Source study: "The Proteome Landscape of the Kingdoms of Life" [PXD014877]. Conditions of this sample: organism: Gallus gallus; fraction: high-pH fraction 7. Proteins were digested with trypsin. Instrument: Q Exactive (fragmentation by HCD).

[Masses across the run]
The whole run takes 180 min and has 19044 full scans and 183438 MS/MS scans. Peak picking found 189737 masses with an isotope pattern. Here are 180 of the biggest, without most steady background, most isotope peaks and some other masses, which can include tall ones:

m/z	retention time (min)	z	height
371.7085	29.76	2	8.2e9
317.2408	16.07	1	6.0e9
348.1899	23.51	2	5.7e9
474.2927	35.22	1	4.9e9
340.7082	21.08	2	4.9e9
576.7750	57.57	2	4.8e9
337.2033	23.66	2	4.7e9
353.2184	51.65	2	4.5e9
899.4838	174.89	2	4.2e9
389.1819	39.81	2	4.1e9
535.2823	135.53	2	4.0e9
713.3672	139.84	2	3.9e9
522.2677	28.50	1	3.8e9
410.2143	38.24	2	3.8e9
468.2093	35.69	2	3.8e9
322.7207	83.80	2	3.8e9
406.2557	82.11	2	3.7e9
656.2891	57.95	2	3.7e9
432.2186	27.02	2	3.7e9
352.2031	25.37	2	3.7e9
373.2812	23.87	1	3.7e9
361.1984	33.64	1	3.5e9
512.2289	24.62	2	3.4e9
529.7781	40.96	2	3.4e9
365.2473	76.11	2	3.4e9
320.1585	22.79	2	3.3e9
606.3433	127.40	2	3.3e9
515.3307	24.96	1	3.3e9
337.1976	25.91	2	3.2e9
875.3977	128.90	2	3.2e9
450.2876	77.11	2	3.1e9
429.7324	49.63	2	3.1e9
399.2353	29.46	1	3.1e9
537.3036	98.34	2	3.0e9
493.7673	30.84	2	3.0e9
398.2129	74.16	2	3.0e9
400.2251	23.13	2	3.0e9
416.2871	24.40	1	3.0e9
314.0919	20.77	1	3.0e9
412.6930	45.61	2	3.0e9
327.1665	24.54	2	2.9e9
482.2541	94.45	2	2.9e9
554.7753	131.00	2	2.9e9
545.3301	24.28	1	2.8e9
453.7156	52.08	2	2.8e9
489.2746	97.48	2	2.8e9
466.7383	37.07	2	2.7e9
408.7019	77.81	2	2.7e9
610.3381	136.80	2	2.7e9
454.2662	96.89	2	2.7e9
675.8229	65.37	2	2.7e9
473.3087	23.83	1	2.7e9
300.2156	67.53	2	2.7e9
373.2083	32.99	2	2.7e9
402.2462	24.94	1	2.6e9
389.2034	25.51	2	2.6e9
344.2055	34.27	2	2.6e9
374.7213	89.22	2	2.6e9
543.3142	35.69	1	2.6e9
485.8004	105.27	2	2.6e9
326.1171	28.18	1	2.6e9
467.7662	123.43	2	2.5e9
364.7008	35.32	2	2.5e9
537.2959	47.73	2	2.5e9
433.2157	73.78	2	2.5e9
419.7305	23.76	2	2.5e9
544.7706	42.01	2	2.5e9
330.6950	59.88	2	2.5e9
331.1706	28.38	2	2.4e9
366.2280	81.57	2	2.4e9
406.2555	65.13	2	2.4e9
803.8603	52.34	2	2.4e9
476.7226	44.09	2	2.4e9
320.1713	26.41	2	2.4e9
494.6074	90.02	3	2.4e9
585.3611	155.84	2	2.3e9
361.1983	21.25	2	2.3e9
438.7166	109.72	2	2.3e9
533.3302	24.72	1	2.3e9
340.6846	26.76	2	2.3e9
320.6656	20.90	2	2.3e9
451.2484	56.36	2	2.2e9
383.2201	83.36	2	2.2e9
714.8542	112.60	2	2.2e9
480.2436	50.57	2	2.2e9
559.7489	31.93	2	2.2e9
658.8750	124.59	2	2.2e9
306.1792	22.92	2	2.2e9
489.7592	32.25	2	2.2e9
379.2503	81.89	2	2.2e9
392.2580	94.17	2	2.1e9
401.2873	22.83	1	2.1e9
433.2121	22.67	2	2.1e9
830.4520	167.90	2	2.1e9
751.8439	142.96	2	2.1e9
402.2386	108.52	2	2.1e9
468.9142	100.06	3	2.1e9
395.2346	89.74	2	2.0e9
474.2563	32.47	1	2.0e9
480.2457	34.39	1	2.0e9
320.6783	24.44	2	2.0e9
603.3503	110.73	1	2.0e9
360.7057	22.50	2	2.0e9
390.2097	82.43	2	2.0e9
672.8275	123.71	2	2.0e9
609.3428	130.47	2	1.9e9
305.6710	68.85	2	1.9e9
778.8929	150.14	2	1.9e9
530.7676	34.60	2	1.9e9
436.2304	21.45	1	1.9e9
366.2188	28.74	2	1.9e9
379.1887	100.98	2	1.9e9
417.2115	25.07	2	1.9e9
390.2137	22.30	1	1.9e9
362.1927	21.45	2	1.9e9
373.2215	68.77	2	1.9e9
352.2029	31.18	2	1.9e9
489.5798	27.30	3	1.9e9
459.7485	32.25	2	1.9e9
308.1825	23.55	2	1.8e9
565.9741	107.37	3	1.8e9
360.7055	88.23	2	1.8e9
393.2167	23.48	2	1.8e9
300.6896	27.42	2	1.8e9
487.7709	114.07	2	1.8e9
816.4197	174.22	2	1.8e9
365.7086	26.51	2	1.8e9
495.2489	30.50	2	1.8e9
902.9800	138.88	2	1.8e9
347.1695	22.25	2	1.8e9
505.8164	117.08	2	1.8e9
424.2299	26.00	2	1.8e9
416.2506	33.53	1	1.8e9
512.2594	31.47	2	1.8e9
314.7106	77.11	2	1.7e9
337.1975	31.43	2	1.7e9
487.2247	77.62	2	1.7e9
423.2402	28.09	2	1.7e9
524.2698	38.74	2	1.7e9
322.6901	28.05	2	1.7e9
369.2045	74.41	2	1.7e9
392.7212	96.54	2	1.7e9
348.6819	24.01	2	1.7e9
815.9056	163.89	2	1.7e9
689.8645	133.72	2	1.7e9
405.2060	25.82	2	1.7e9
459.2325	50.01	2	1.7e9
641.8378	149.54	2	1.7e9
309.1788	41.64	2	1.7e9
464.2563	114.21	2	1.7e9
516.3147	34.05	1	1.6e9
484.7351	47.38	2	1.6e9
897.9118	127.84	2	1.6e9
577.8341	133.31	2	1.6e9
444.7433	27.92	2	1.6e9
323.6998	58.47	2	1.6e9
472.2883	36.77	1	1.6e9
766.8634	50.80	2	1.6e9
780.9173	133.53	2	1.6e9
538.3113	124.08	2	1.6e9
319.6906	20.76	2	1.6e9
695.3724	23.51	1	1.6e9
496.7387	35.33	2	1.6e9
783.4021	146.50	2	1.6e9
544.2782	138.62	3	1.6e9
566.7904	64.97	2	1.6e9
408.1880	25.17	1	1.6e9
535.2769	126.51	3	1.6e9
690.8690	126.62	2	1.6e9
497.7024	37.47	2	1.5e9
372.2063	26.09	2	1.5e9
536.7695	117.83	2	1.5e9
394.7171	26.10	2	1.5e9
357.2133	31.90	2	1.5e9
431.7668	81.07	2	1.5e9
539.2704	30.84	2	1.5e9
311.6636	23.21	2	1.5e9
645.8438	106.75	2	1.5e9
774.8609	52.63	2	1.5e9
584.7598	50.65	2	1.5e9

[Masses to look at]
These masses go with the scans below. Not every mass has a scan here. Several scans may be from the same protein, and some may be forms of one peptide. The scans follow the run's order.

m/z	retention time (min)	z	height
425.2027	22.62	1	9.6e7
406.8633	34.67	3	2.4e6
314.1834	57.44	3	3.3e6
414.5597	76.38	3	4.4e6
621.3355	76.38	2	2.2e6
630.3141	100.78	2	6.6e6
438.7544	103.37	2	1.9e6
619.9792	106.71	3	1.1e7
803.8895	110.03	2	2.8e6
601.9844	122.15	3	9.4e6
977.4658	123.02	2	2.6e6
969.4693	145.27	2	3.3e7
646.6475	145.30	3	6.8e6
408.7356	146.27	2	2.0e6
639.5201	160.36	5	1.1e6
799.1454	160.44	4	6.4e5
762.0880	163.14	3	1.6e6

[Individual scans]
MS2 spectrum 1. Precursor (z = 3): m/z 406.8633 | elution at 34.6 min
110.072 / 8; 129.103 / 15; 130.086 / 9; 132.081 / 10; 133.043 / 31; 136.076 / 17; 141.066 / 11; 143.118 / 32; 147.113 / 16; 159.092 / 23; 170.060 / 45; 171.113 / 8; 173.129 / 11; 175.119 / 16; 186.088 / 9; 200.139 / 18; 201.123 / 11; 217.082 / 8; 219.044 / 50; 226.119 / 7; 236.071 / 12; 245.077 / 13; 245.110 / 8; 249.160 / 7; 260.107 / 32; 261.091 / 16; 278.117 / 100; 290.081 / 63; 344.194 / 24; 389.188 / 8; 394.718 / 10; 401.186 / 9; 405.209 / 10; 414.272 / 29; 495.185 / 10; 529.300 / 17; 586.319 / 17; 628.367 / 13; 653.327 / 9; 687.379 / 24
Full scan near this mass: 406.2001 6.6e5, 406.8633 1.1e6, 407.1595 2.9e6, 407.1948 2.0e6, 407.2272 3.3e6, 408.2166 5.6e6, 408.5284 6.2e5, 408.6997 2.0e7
Candidate: WDETPK(cam)TER - 0.40 or something unlisted - 0.60
Peak assignments:
m/z 687.379: y5
m/z 344.194: y5++
m/z 159.092: immonium W
m/z 175.119: y1
m/z 405.209: y3
m/z 394.718: y6++
m/z 401.186: p-NH3+++

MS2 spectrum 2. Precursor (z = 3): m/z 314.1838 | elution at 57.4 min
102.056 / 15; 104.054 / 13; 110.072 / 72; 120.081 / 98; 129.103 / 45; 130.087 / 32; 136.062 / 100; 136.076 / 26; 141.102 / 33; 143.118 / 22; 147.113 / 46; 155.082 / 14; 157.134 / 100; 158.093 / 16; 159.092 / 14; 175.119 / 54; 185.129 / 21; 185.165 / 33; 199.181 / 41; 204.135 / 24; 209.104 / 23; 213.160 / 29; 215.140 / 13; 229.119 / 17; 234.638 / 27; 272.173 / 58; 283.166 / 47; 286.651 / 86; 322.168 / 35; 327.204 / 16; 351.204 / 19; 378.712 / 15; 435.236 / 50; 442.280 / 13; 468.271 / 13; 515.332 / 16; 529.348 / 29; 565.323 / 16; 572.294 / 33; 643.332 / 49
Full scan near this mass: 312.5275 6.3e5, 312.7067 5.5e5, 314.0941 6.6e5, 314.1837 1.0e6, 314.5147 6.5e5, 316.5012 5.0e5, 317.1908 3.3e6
Candidate: ALIAHYPR - 0.99
Peak assignments:
m/z 157.134: a2
m/z 286.651: y4++
m/z 110.072: immonium H
m/z 272.173: y2
m/z 175.119: y1
m/z 435.236: y3
m/z 643.332: y5
m/z 322.168: y5++
m/z 572.294: y4
m/z 136.076: immonium Y
m/z 209.104: internal-AH
m/z 185.129: b2
m/z 158.093: y1-NH3
m/z 378.712: y6++

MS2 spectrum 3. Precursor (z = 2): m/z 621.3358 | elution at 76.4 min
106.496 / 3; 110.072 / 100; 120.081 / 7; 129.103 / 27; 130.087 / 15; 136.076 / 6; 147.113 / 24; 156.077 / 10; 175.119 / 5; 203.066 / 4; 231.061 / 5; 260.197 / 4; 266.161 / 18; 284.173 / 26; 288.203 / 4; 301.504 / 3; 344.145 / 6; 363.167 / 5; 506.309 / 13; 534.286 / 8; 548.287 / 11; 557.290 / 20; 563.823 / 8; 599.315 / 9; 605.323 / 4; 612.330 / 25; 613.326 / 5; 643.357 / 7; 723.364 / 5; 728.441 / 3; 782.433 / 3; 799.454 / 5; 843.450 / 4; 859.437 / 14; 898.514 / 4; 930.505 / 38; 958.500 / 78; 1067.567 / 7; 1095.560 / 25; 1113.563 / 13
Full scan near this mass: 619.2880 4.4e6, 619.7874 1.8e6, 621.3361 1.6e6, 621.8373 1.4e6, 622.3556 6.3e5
Candidate: DDLVRPYVHK - 0.99
Peak assignments:
m/z 110.072: immonium H
m/z 958.500: b8
m/z 930.505: a8
m/z 129.103: y1-H2O
m/z 284.173: y2
m/z 1095.560: b9
m/z 612.330: p-H2O++
m/z 147.113: y1
m/z 266.161: y2-H2O
m/z 130.087: y1-NH3
m/z 859.437: b7
m/z 506.309: y8++
m/z 548.287: b9++
m/z 599.315: b5
m/z 563.823: y9++
m/z 1067.567: a9
m/z 643.357: y5
m/z 344.145: b3
m/z 136.076: immonium Y
m/z 231.061: b2
m/z 799.454: y6
m/z 203.066: a2
m/z 782.433: y6-NH3

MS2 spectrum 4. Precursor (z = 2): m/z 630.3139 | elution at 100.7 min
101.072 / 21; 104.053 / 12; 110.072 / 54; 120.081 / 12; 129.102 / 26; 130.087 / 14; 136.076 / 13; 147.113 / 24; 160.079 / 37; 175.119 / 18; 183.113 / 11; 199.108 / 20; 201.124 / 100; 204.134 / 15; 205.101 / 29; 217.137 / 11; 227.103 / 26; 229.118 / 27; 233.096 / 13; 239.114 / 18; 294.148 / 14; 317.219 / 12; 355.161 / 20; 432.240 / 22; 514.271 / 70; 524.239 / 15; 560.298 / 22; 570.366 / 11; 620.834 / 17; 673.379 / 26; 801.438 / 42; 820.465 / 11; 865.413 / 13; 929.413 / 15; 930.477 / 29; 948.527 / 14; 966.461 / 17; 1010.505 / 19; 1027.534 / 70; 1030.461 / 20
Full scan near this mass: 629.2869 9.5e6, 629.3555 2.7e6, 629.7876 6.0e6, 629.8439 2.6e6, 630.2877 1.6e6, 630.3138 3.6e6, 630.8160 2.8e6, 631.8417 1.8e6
Candidate: MTPEQLQAWR - 0.99
Peak assignments:
m/z 514.271: y8++
m/z 1027.534: y8
m/z 801.438: y6
m/z 205.101: a2
m/z 930.477: y7
m/z 673.379: y5
m/z 560.298: y4
m/z 432.240: y3
m/z 101.072: immonium Q
m/z 355.161: internal-PEQ
m/z 1010.505: y8-NH3
m/z 175.119: y1
m/z 233.096: b2
m/z 104.053: immonium M

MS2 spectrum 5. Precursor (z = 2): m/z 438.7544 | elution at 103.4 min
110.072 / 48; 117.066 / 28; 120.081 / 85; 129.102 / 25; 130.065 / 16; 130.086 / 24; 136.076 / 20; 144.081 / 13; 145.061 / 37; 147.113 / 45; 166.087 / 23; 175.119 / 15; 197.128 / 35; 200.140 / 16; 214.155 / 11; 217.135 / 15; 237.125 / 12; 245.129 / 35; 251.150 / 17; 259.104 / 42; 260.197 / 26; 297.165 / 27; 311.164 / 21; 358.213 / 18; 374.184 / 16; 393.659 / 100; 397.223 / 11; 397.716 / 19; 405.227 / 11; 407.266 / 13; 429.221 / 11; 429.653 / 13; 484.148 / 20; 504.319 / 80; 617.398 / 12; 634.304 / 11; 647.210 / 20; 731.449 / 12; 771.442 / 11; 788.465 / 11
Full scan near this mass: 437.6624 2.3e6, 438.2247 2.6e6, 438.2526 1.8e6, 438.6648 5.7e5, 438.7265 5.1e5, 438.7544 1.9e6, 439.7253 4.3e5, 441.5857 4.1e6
Candidate: SGNLPFLK as its M+1 isotope - 0.99
Peak assignments:
m/z 120.081: immonium F
m/z 504.319: y4
m/z 147.113: y1
m/z 259.104: b3
m/z 145.061: b2
m/z 245.129: internal-PF
m/z 117.066: a2
m/z 260.197: y2
m/z 129.102: y1-H2O
m/z 130.086: y1-NH3
m/z 358.213: internal-LPF
m/z 217.135: internal-PF-CO
m/z 407.266: y3
m/z 731.449: y6
m/z 617.398: y5
m/z 788.465: y7
m/z 771.442: y7-NH3

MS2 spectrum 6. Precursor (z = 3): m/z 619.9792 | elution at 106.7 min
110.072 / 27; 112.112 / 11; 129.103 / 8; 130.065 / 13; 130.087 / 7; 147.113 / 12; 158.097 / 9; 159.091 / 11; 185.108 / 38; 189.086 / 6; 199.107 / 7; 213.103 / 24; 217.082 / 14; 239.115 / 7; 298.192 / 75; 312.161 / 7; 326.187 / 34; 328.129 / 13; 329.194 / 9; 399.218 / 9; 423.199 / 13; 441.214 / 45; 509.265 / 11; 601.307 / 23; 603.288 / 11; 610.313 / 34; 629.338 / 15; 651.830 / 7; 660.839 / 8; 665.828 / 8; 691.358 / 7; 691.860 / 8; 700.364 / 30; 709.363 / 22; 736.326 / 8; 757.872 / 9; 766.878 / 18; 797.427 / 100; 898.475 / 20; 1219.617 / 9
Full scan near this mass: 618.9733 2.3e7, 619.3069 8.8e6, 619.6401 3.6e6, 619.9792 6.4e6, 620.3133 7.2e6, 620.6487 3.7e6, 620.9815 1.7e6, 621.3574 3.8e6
Candidate: (+26)-IWDPTPSHTPAGAATPGR - 0.80 or something unlisted - 0.20
Peak assignments:
m/z 797.427: y9
m/z 298.192: a2
m/z 441.214: b3
m/z 326.187: b2
m/z 610.313: y13++
m/z 110.072: immonium H
m/z 601.307: y13-H2O++
m/z 709.363: y15++
m/z 898.475: y10
m/z 766.878: y16++
m/z 629.338: y7
m/z 423.199: b3-H2O
m/z 159.091: immonium W
m/z 112.112: a1
m/z 509.265: y11-H2O++
m/z 329.194: y3
m/z 1219.617: y13
m/z 399.218: y9++
m/z 757.872: y16-H2O++
m/z 660.839: y14++
m/z 239.115: internal-HT
m/z 199.107: internal-PT
m/z 651.830: y14-H2O++

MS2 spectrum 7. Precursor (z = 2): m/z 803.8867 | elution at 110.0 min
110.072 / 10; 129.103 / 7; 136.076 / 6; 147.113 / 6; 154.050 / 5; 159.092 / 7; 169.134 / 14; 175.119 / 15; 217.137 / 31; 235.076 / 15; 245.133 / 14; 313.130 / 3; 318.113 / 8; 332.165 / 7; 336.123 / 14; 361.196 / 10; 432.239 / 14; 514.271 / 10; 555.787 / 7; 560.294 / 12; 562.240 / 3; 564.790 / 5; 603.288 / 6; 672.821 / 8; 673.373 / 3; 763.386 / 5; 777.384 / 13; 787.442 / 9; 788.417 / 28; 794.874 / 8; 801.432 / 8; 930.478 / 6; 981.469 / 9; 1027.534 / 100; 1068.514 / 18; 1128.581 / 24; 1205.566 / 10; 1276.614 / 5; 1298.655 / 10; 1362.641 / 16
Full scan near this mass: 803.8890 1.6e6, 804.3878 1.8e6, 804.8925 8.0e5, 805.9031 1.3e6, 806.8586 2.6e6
Candidate: IMSM(ox)TPEQLQAWR - 0.50 or LMSM(ox)TPEQLQAWR - 0.50
These differ only by I and L, which have the same mass.
Peak assignments for the leading candidate:
m/z 1027.534: y8
m/z 217.137: a2
m/z 1128.581: y9
m/z 1362.641: y11
m/z 175.119: y1
m/z 235.076: internal-SM(ox)
m/z 245.133: b2
m/z 432.239: y3
m/z 336.123: internal-SM(ox)T
m/z 560.294: y4
m/z 1298.655: y11-CH4SO
m/z 361.196: y2
m/z 514.271: y8++
m/z 801.432: y6
m/z 318.113: internal-SM(ox)T-H2O
m/z 672.821: y11-H2O++
m/z 794.874: p-H2O++
m/z 332.165: b3
m/z 555.787: y9-H2O++
m/z 159.092: immonium W
m/z 930.478: y7
m/z 564.790: y9++
m/z 562.240: b5-H2O
m/z 673.373: y5

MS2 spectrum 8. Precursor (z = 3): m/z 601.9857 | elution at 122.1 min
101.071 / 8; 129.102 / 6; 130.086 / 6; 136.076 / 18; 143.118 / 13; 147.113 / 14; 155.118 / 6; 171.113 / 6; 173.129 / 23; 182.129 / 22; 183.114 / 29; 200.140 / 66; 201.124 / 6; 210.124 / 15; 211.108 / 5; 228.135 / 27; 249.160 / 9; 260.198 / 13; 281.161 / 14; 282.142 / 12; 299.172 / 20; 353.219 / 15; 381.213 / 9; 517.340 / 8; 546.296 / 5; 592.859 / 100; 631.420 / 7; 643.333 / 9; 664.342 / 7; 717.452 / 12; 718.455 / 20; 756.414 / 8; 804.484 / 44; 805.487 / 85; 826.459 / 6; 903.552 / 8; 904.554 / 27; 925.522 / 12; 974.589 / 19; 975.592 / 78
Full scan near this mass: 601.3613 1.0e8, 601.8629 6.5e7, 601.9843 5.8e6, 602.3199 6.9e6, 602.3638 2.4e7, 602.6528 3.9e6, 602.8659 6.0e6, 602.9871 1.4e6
Candidate: GINAMRIYEPEGNVLK - 0.75 or something unlisted - 0.25
Peak assignments:
m/z 136.076: immonium Y
m/z 147.113: y1
m/z 260.198: y2
m/z 143.118: a2
m/z 643.333: b6
m/z 756.414: b7
m/z 130.086: y1-NH3
m/z 129.102: y1-H2O
m/z 171.113: b2

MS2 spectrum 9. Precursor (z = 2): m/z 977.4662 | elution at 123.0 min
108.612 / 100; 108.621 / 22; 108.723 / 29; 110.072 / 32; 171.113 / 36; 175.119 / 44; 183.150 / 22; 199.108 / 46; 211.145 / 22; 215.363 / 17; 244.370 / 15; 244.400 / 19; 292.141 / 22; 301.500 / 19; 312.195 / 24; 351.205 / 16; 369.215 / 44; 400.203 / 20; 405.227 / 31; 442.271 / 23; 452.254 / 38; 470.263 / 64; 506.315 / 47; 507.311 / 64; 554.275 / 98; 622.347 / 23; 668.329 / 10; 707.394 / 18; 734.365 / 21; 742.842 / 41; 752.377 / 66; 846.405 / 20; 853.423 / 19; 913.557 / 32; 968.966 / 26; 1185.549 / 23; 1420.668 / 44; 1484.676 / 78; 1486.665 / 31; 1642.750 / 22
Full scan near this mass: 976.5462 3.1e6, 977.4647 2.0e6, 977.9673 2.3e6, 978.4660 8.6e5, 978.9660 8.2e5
Candidate: TPIGTPAMNM(ox)ATPTPGHIM - 0.50 or TPLGTPAMNM(ox)ATPTPGHLM - 0.50
These differ only by I and L, which have the same mass.
Peak assignments for the leading candidate:
m/z 554.275: y5
m/z 1484.676: y14
m/z 752.377: y7
m/z 470.263: b5
m/z 199.108: b2
m/z 369.215: b4
m/z 742.842: y14++
m/z 452.254: b5-H2O
m/z 171.113: a2
m/z 110.072: immonium H
m/z 405.227: internal-PGHI
m/z 968.966: p-NH3++
m/z 312.195: b3
m/z 442.271: a5
m/z 1185.549: y11
m/z 1642.750: y16
m/z 211.145: internal-PI
m/z 183.150: internal-PI-CO
m/z 292.141: internal-PGH
m/z 734.365: y7-H2O
m/z 846.405: b17++
m/z 400.203: y3
m/z 853.423: y8
m/z 351.205: b4-H2O

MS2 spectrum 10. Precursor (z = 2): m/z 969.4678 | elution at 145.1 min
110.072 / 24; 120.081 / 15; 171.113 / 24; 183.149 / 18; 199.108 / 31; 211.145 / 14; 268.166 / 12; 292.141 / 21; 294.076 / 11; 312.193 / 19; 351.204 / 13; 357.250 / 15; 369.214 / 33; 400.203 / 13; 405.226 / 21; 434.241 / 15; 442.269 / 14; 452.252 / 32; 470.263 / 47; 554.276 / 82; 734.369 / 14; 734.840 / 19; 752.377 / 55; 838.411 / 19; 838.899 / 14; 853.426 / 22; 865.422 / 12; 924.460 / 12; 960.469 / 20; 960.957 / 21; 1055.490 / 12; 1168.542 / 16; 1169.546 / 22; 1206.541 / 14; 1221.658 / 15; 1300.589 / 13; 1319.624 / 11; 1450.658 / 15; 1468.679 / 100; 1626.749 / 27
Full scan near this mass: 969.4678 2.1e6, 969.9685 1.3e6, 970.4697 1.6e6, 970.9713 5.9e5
Candidate: TPIGTPAMNMATPTPGHIM - 0.50 or TPLGTPAMNMATPTPGHLM - 0.50
These differ only by I and L, which have the same mass.
Peak assignments for the leading candidate:
m/z 1468.679: y14
m/z 554.276: y5
m/z 752.377: y7
m/z 470.263: b5
m/z 369.214: b4
m/z 452.252: b5-H2O
m/z 199.108: b2
m/z 1626.749: y16
m/z 110.072: immonium H
m/z 171.113: a2
m/z 1169.546: y11
m/z 853.426: y8
m/z 960.957: p-NH3++
m/z 292.141: internal-PGH
m/z 405.226: internal-PGHI
m/z 960.469: p-H2O++
m/z 734.840: y14++
m/z 312.193: b3
m/z 183.149: internal-PI-CO
m/z 1168.542: b12-H2O
m/z 1450.658: y14-H2O
m/z 211.145: internal-PI
m/z 734.369: y7-H2O
m/z 442.269: a5
m/z 351.204: b4-H2O
m/z 400.203: y3
m/z 1300.589: y12
m/z 924.460: y9
m/z 268.166: internal-PIG
m/z 865.422: b9-H2O

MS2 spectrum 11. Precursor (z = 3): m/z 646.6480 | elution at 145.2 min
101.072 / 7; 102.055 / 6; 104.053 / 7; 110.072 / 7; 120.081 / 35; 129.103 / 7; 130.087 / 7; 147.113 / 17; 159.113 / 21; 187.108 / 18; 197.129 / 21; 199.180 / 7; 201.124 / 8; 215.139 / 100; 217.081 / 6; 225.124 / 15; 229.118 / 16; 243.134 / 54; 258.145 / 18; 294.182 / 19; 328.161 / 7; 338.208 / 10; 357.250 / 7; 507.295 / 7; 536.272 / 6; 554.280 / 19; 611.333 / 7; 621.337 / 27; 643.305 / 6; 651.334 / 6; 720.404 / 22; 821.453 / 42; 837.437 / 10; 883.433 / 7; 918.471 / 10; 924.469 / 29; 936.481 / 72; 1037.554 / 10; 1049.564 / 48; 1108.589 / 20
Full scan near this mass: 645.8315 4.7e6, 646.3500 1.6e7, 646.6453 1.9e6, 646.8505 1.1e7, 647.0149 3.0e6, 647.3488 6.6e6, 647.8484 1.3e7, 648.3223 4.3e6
Candidate: TPIGTPAMNMATPTPGHIM - 0.45 or TPLGTPAMNMATPTPGHLM - 0.45 or something unlisted - 0.10
These differ only by I and L, which have the same mass.
Peak assignments for the leading candidate:
m/z 924.469: y9
m/z 294.182: b3-H2O
m/z 554.280: y5
m/z 229.118: y4++
m/z 883.433: b9
m/z 328.161: y6++
m/z 104.053: immonium M
m/z 110.072: immonium H

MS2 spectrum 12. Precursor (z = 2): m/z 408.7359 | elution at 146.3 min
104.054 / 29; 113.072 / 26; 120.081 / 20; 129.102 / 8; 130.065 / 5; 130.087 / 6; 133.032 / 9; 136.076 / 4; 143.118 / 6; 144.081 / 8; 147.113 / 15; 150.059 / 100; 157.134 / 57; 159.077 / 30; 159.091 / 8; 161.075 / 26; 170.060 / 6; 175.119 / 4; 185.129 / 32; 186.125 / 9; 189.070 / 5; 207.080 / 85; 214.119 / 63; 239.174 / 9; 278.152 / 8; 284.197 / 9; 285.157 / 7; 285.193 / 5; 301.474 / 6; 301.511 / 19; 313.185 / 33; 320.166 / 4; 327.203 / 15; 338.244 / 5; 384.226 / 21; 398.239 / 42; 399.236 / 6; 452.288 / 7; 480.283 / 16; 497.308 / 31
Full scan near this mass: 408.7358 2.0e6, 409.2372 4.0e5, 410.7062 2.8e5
Candidate: AIVNVIGM - 0.99
Peak assignments:
m/z 150.059: y1
m/z 207.080: y2
m/z 214.119: internal-VN
m/z 157.134: a2
m/z 398.239: b4
m/z 313.185: internal-VNV
m/z 185.129: b2
m/z 497.308: b5
m/z 104.054: immonium M
m/z 384.226: internal-NVIG
m/z 480.283: b5-NH3
m/z 327.203: internal-IVN
m/z 284.197: b3
m/z 186.125: internal-VN-CO
m/z 189.070: y2-H2O
m/z 320.166: y3

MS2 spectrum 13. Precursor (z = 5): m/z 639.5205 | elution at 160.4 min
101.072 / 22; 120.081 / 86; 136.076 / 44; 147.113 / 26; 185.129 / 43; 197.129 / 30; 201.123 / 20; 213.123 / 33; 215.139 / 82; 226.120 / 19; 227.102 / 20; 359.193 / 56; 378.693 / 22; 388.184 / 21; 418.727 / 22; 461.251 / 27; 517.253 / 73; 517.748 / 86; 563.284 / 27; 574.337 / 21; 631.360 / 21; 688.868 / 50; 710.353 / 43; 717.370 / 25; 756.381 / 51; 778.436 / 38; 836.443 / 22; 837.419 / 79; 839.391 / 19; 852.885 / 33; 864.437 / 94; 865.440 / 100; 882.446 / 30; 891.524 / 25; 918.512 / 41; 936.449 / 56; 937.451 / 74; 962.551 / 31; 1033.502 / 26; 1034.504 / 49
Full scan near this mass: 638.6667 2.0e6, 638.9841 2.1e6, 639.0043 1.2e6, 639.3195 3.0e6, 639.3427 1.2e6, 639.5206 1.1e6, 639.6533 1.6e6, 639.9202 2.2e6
Candidate: KPGYHAPVALLNDIPQSTEQYDPFAEHR - 0.90
Peak assignments:
m/z 120.081: immonium F
m/z 517.748: y8++
m/z 756.381: y6
m/z 688.868: b13++
m/z 136.076: immonium Y
m/z 852.885: y14++
m/z 461.251: b9++
m/z 378.693: y6++
m/z 101.072: immonium Q
m/z 574.337: b11++
m/z 631.360: b12++
m/z 388.184: y9+++

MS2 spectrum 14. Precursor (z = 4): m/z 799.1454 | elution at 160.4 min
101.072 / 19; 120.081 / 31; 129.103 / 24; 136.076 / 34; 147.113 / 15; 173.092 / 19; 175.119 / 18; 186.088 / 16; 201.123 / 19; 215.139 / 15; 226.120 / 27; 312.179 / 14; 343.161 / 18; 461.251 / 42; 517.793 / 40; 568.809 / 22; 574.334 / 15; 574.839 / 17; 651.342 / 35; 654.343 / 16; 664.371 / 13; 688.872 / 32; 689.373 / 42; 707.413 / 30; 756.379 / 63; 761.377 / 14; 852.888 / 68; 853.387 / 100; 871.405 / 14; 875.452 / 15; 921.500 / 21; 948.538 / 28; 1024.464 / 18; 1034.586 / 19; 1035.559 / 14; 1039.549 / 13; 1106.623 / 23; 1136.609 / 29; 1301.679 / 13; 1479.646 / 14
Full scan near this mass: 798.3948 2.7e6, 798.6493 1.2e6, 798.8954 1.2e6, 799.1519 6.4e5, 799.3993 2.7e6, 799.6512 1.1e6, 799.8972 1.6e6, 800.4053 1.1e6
Same neutral mass as scan 13, in a different charge state and at about the same time. The peaks in common include that scan's b9++, b11++, b13++, y6 and y14++.
Candidate: KPGYHAPVALLNDIPQSTEQYDPFAEHR - 0.90
Peak assignments:
m/z 853.387: y7-H2O
m/z 852.888: y14++
m/z 756.379: y6
m/z 461.251: b9++
m/z 689.373: b13++ isotope
m/z 517.793: b10++
m/z 136.076: immonium Y
m/z 688.872: b13++
m/z 120.081: immonium F
m/z 226.120: internal-PQ
m/z 921.500: b9
m/z 1034.586: b10
m/z 101.072: immonium Q
m/z 343.161: internal-LND
m/z 175.119: y1
m/z 574.839: b11++ isotope
m/z 654.343: b6
m/z 574.334: b11++
m/z 871.405: y7
m/z 312.179: y2
m/z 1479.646: y12

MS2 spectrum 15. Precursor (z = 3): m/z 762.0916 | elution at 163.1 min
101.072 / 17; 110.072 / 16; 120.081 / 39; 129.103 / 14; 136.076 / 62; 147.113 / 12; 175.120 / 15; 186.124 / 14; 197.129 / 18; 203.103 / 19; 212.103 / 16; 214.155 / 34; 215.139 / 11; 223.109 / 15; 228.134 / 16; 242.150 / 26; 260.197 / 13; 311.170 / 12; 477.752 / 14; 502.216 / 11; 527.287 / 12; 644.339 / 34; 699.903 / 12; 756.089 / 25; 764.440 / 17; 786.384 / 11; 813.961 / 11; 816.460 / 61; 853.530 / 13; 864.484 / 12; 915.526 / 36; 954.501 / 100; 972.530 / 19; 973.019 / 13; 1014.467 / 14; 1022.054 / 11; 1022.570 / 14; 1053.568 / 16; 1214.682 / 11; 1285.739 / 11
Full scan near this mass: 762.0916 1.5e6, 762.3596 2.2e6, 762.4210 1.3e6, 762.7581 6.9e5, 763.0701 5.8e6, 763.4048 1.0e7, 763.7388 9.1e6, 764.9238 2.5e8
Candidate: QLVDTTVELANK(cam)VGAAEIISR - 0.75 or something unlisted - 0.25
Peak assignments:
m/z 816.460: y8
m/z 915.526: y9
m/z 214.155: a2
m/z 242.150: b2
m/z 756.089: p-H2O+++
m/z 972.530: y18++
m/z 764.440: y14++
m/z 101.072: a1
m/z 228.134: internal-VGA
m/z 175.120: y1
m/z 699.903: y13++
m/z 864.484: y16++
m/z 1022.054: y19++
m/z 813.961: y15++
m/z 1285.739: y12
m/z 1214.682: y11

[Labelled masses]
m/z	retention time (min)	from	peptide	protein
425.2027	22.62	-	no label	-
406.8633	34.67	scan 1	WDETPK(cam)TER (only a guess)	SF3B1, if the peptide is right
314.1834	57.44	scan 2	ALIAHYPR	SF3B1
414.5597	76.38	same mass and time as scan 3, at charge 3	DDLVRPYVHK	SF3B1
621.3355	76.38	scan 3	DDLVRPYVHK	SF3B1
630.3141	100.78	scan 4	MTPEQLQAWR	SF3B1
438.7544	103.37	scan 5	SGNLPFLK as its M+1 isotope	SF3B1 (or a close relative)
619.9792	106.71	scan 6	(+26)-IWDPTPSHTPAGAATPGR (uncertain)	SF3B1, if the peptide is right
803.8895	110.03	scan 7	IMSM(ox)TPEQLQAWR (I or L uncertain)	SF3B1
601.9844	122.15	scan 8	GINAMRIYEPEGNVLK (uncertain)	-
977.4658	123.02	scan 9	TPIGTPAMNM(ox)ATPTPGHIM (I or L uncertain)	SF3B1
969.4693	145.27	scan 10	TPIGTPAMNMATPTPGHIM (I or L uncertain)	SF3B1
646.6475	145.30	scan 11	TPIGTPAMNMATPTPGHIM (I or L uncertain)	SF3B1
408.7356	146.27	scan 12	AIVNVIGM	SF3B1
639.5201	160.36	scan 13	KPGYHAPVALLNDIPQSTEQYDPFAEHR	SF3B1
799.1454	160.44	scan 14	KPGYHAPVALLNDIPQSTEQYDPFAEHR	SF3B1
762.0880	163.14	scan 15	QLVDTTVELANK(cam)VGAAEIISR (uncertain)	SF3B1, if the peptide is right

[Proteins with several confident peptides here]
- Scans 2, 3, 4, 5, 7, 9, 10, 11, 12, 13 and 14: 8 peptides of Splicing factor 3B subunit 1 (SF3B1, O75533, Homo sapiens). These scans cover residues 81-108, 358-387, 461-468, 564-573, 999-1006 and 1279-1286 of its 1304 residues. 1 of the peptides could also come from a close relative. Scans 1, 6 and 15 may belong here too.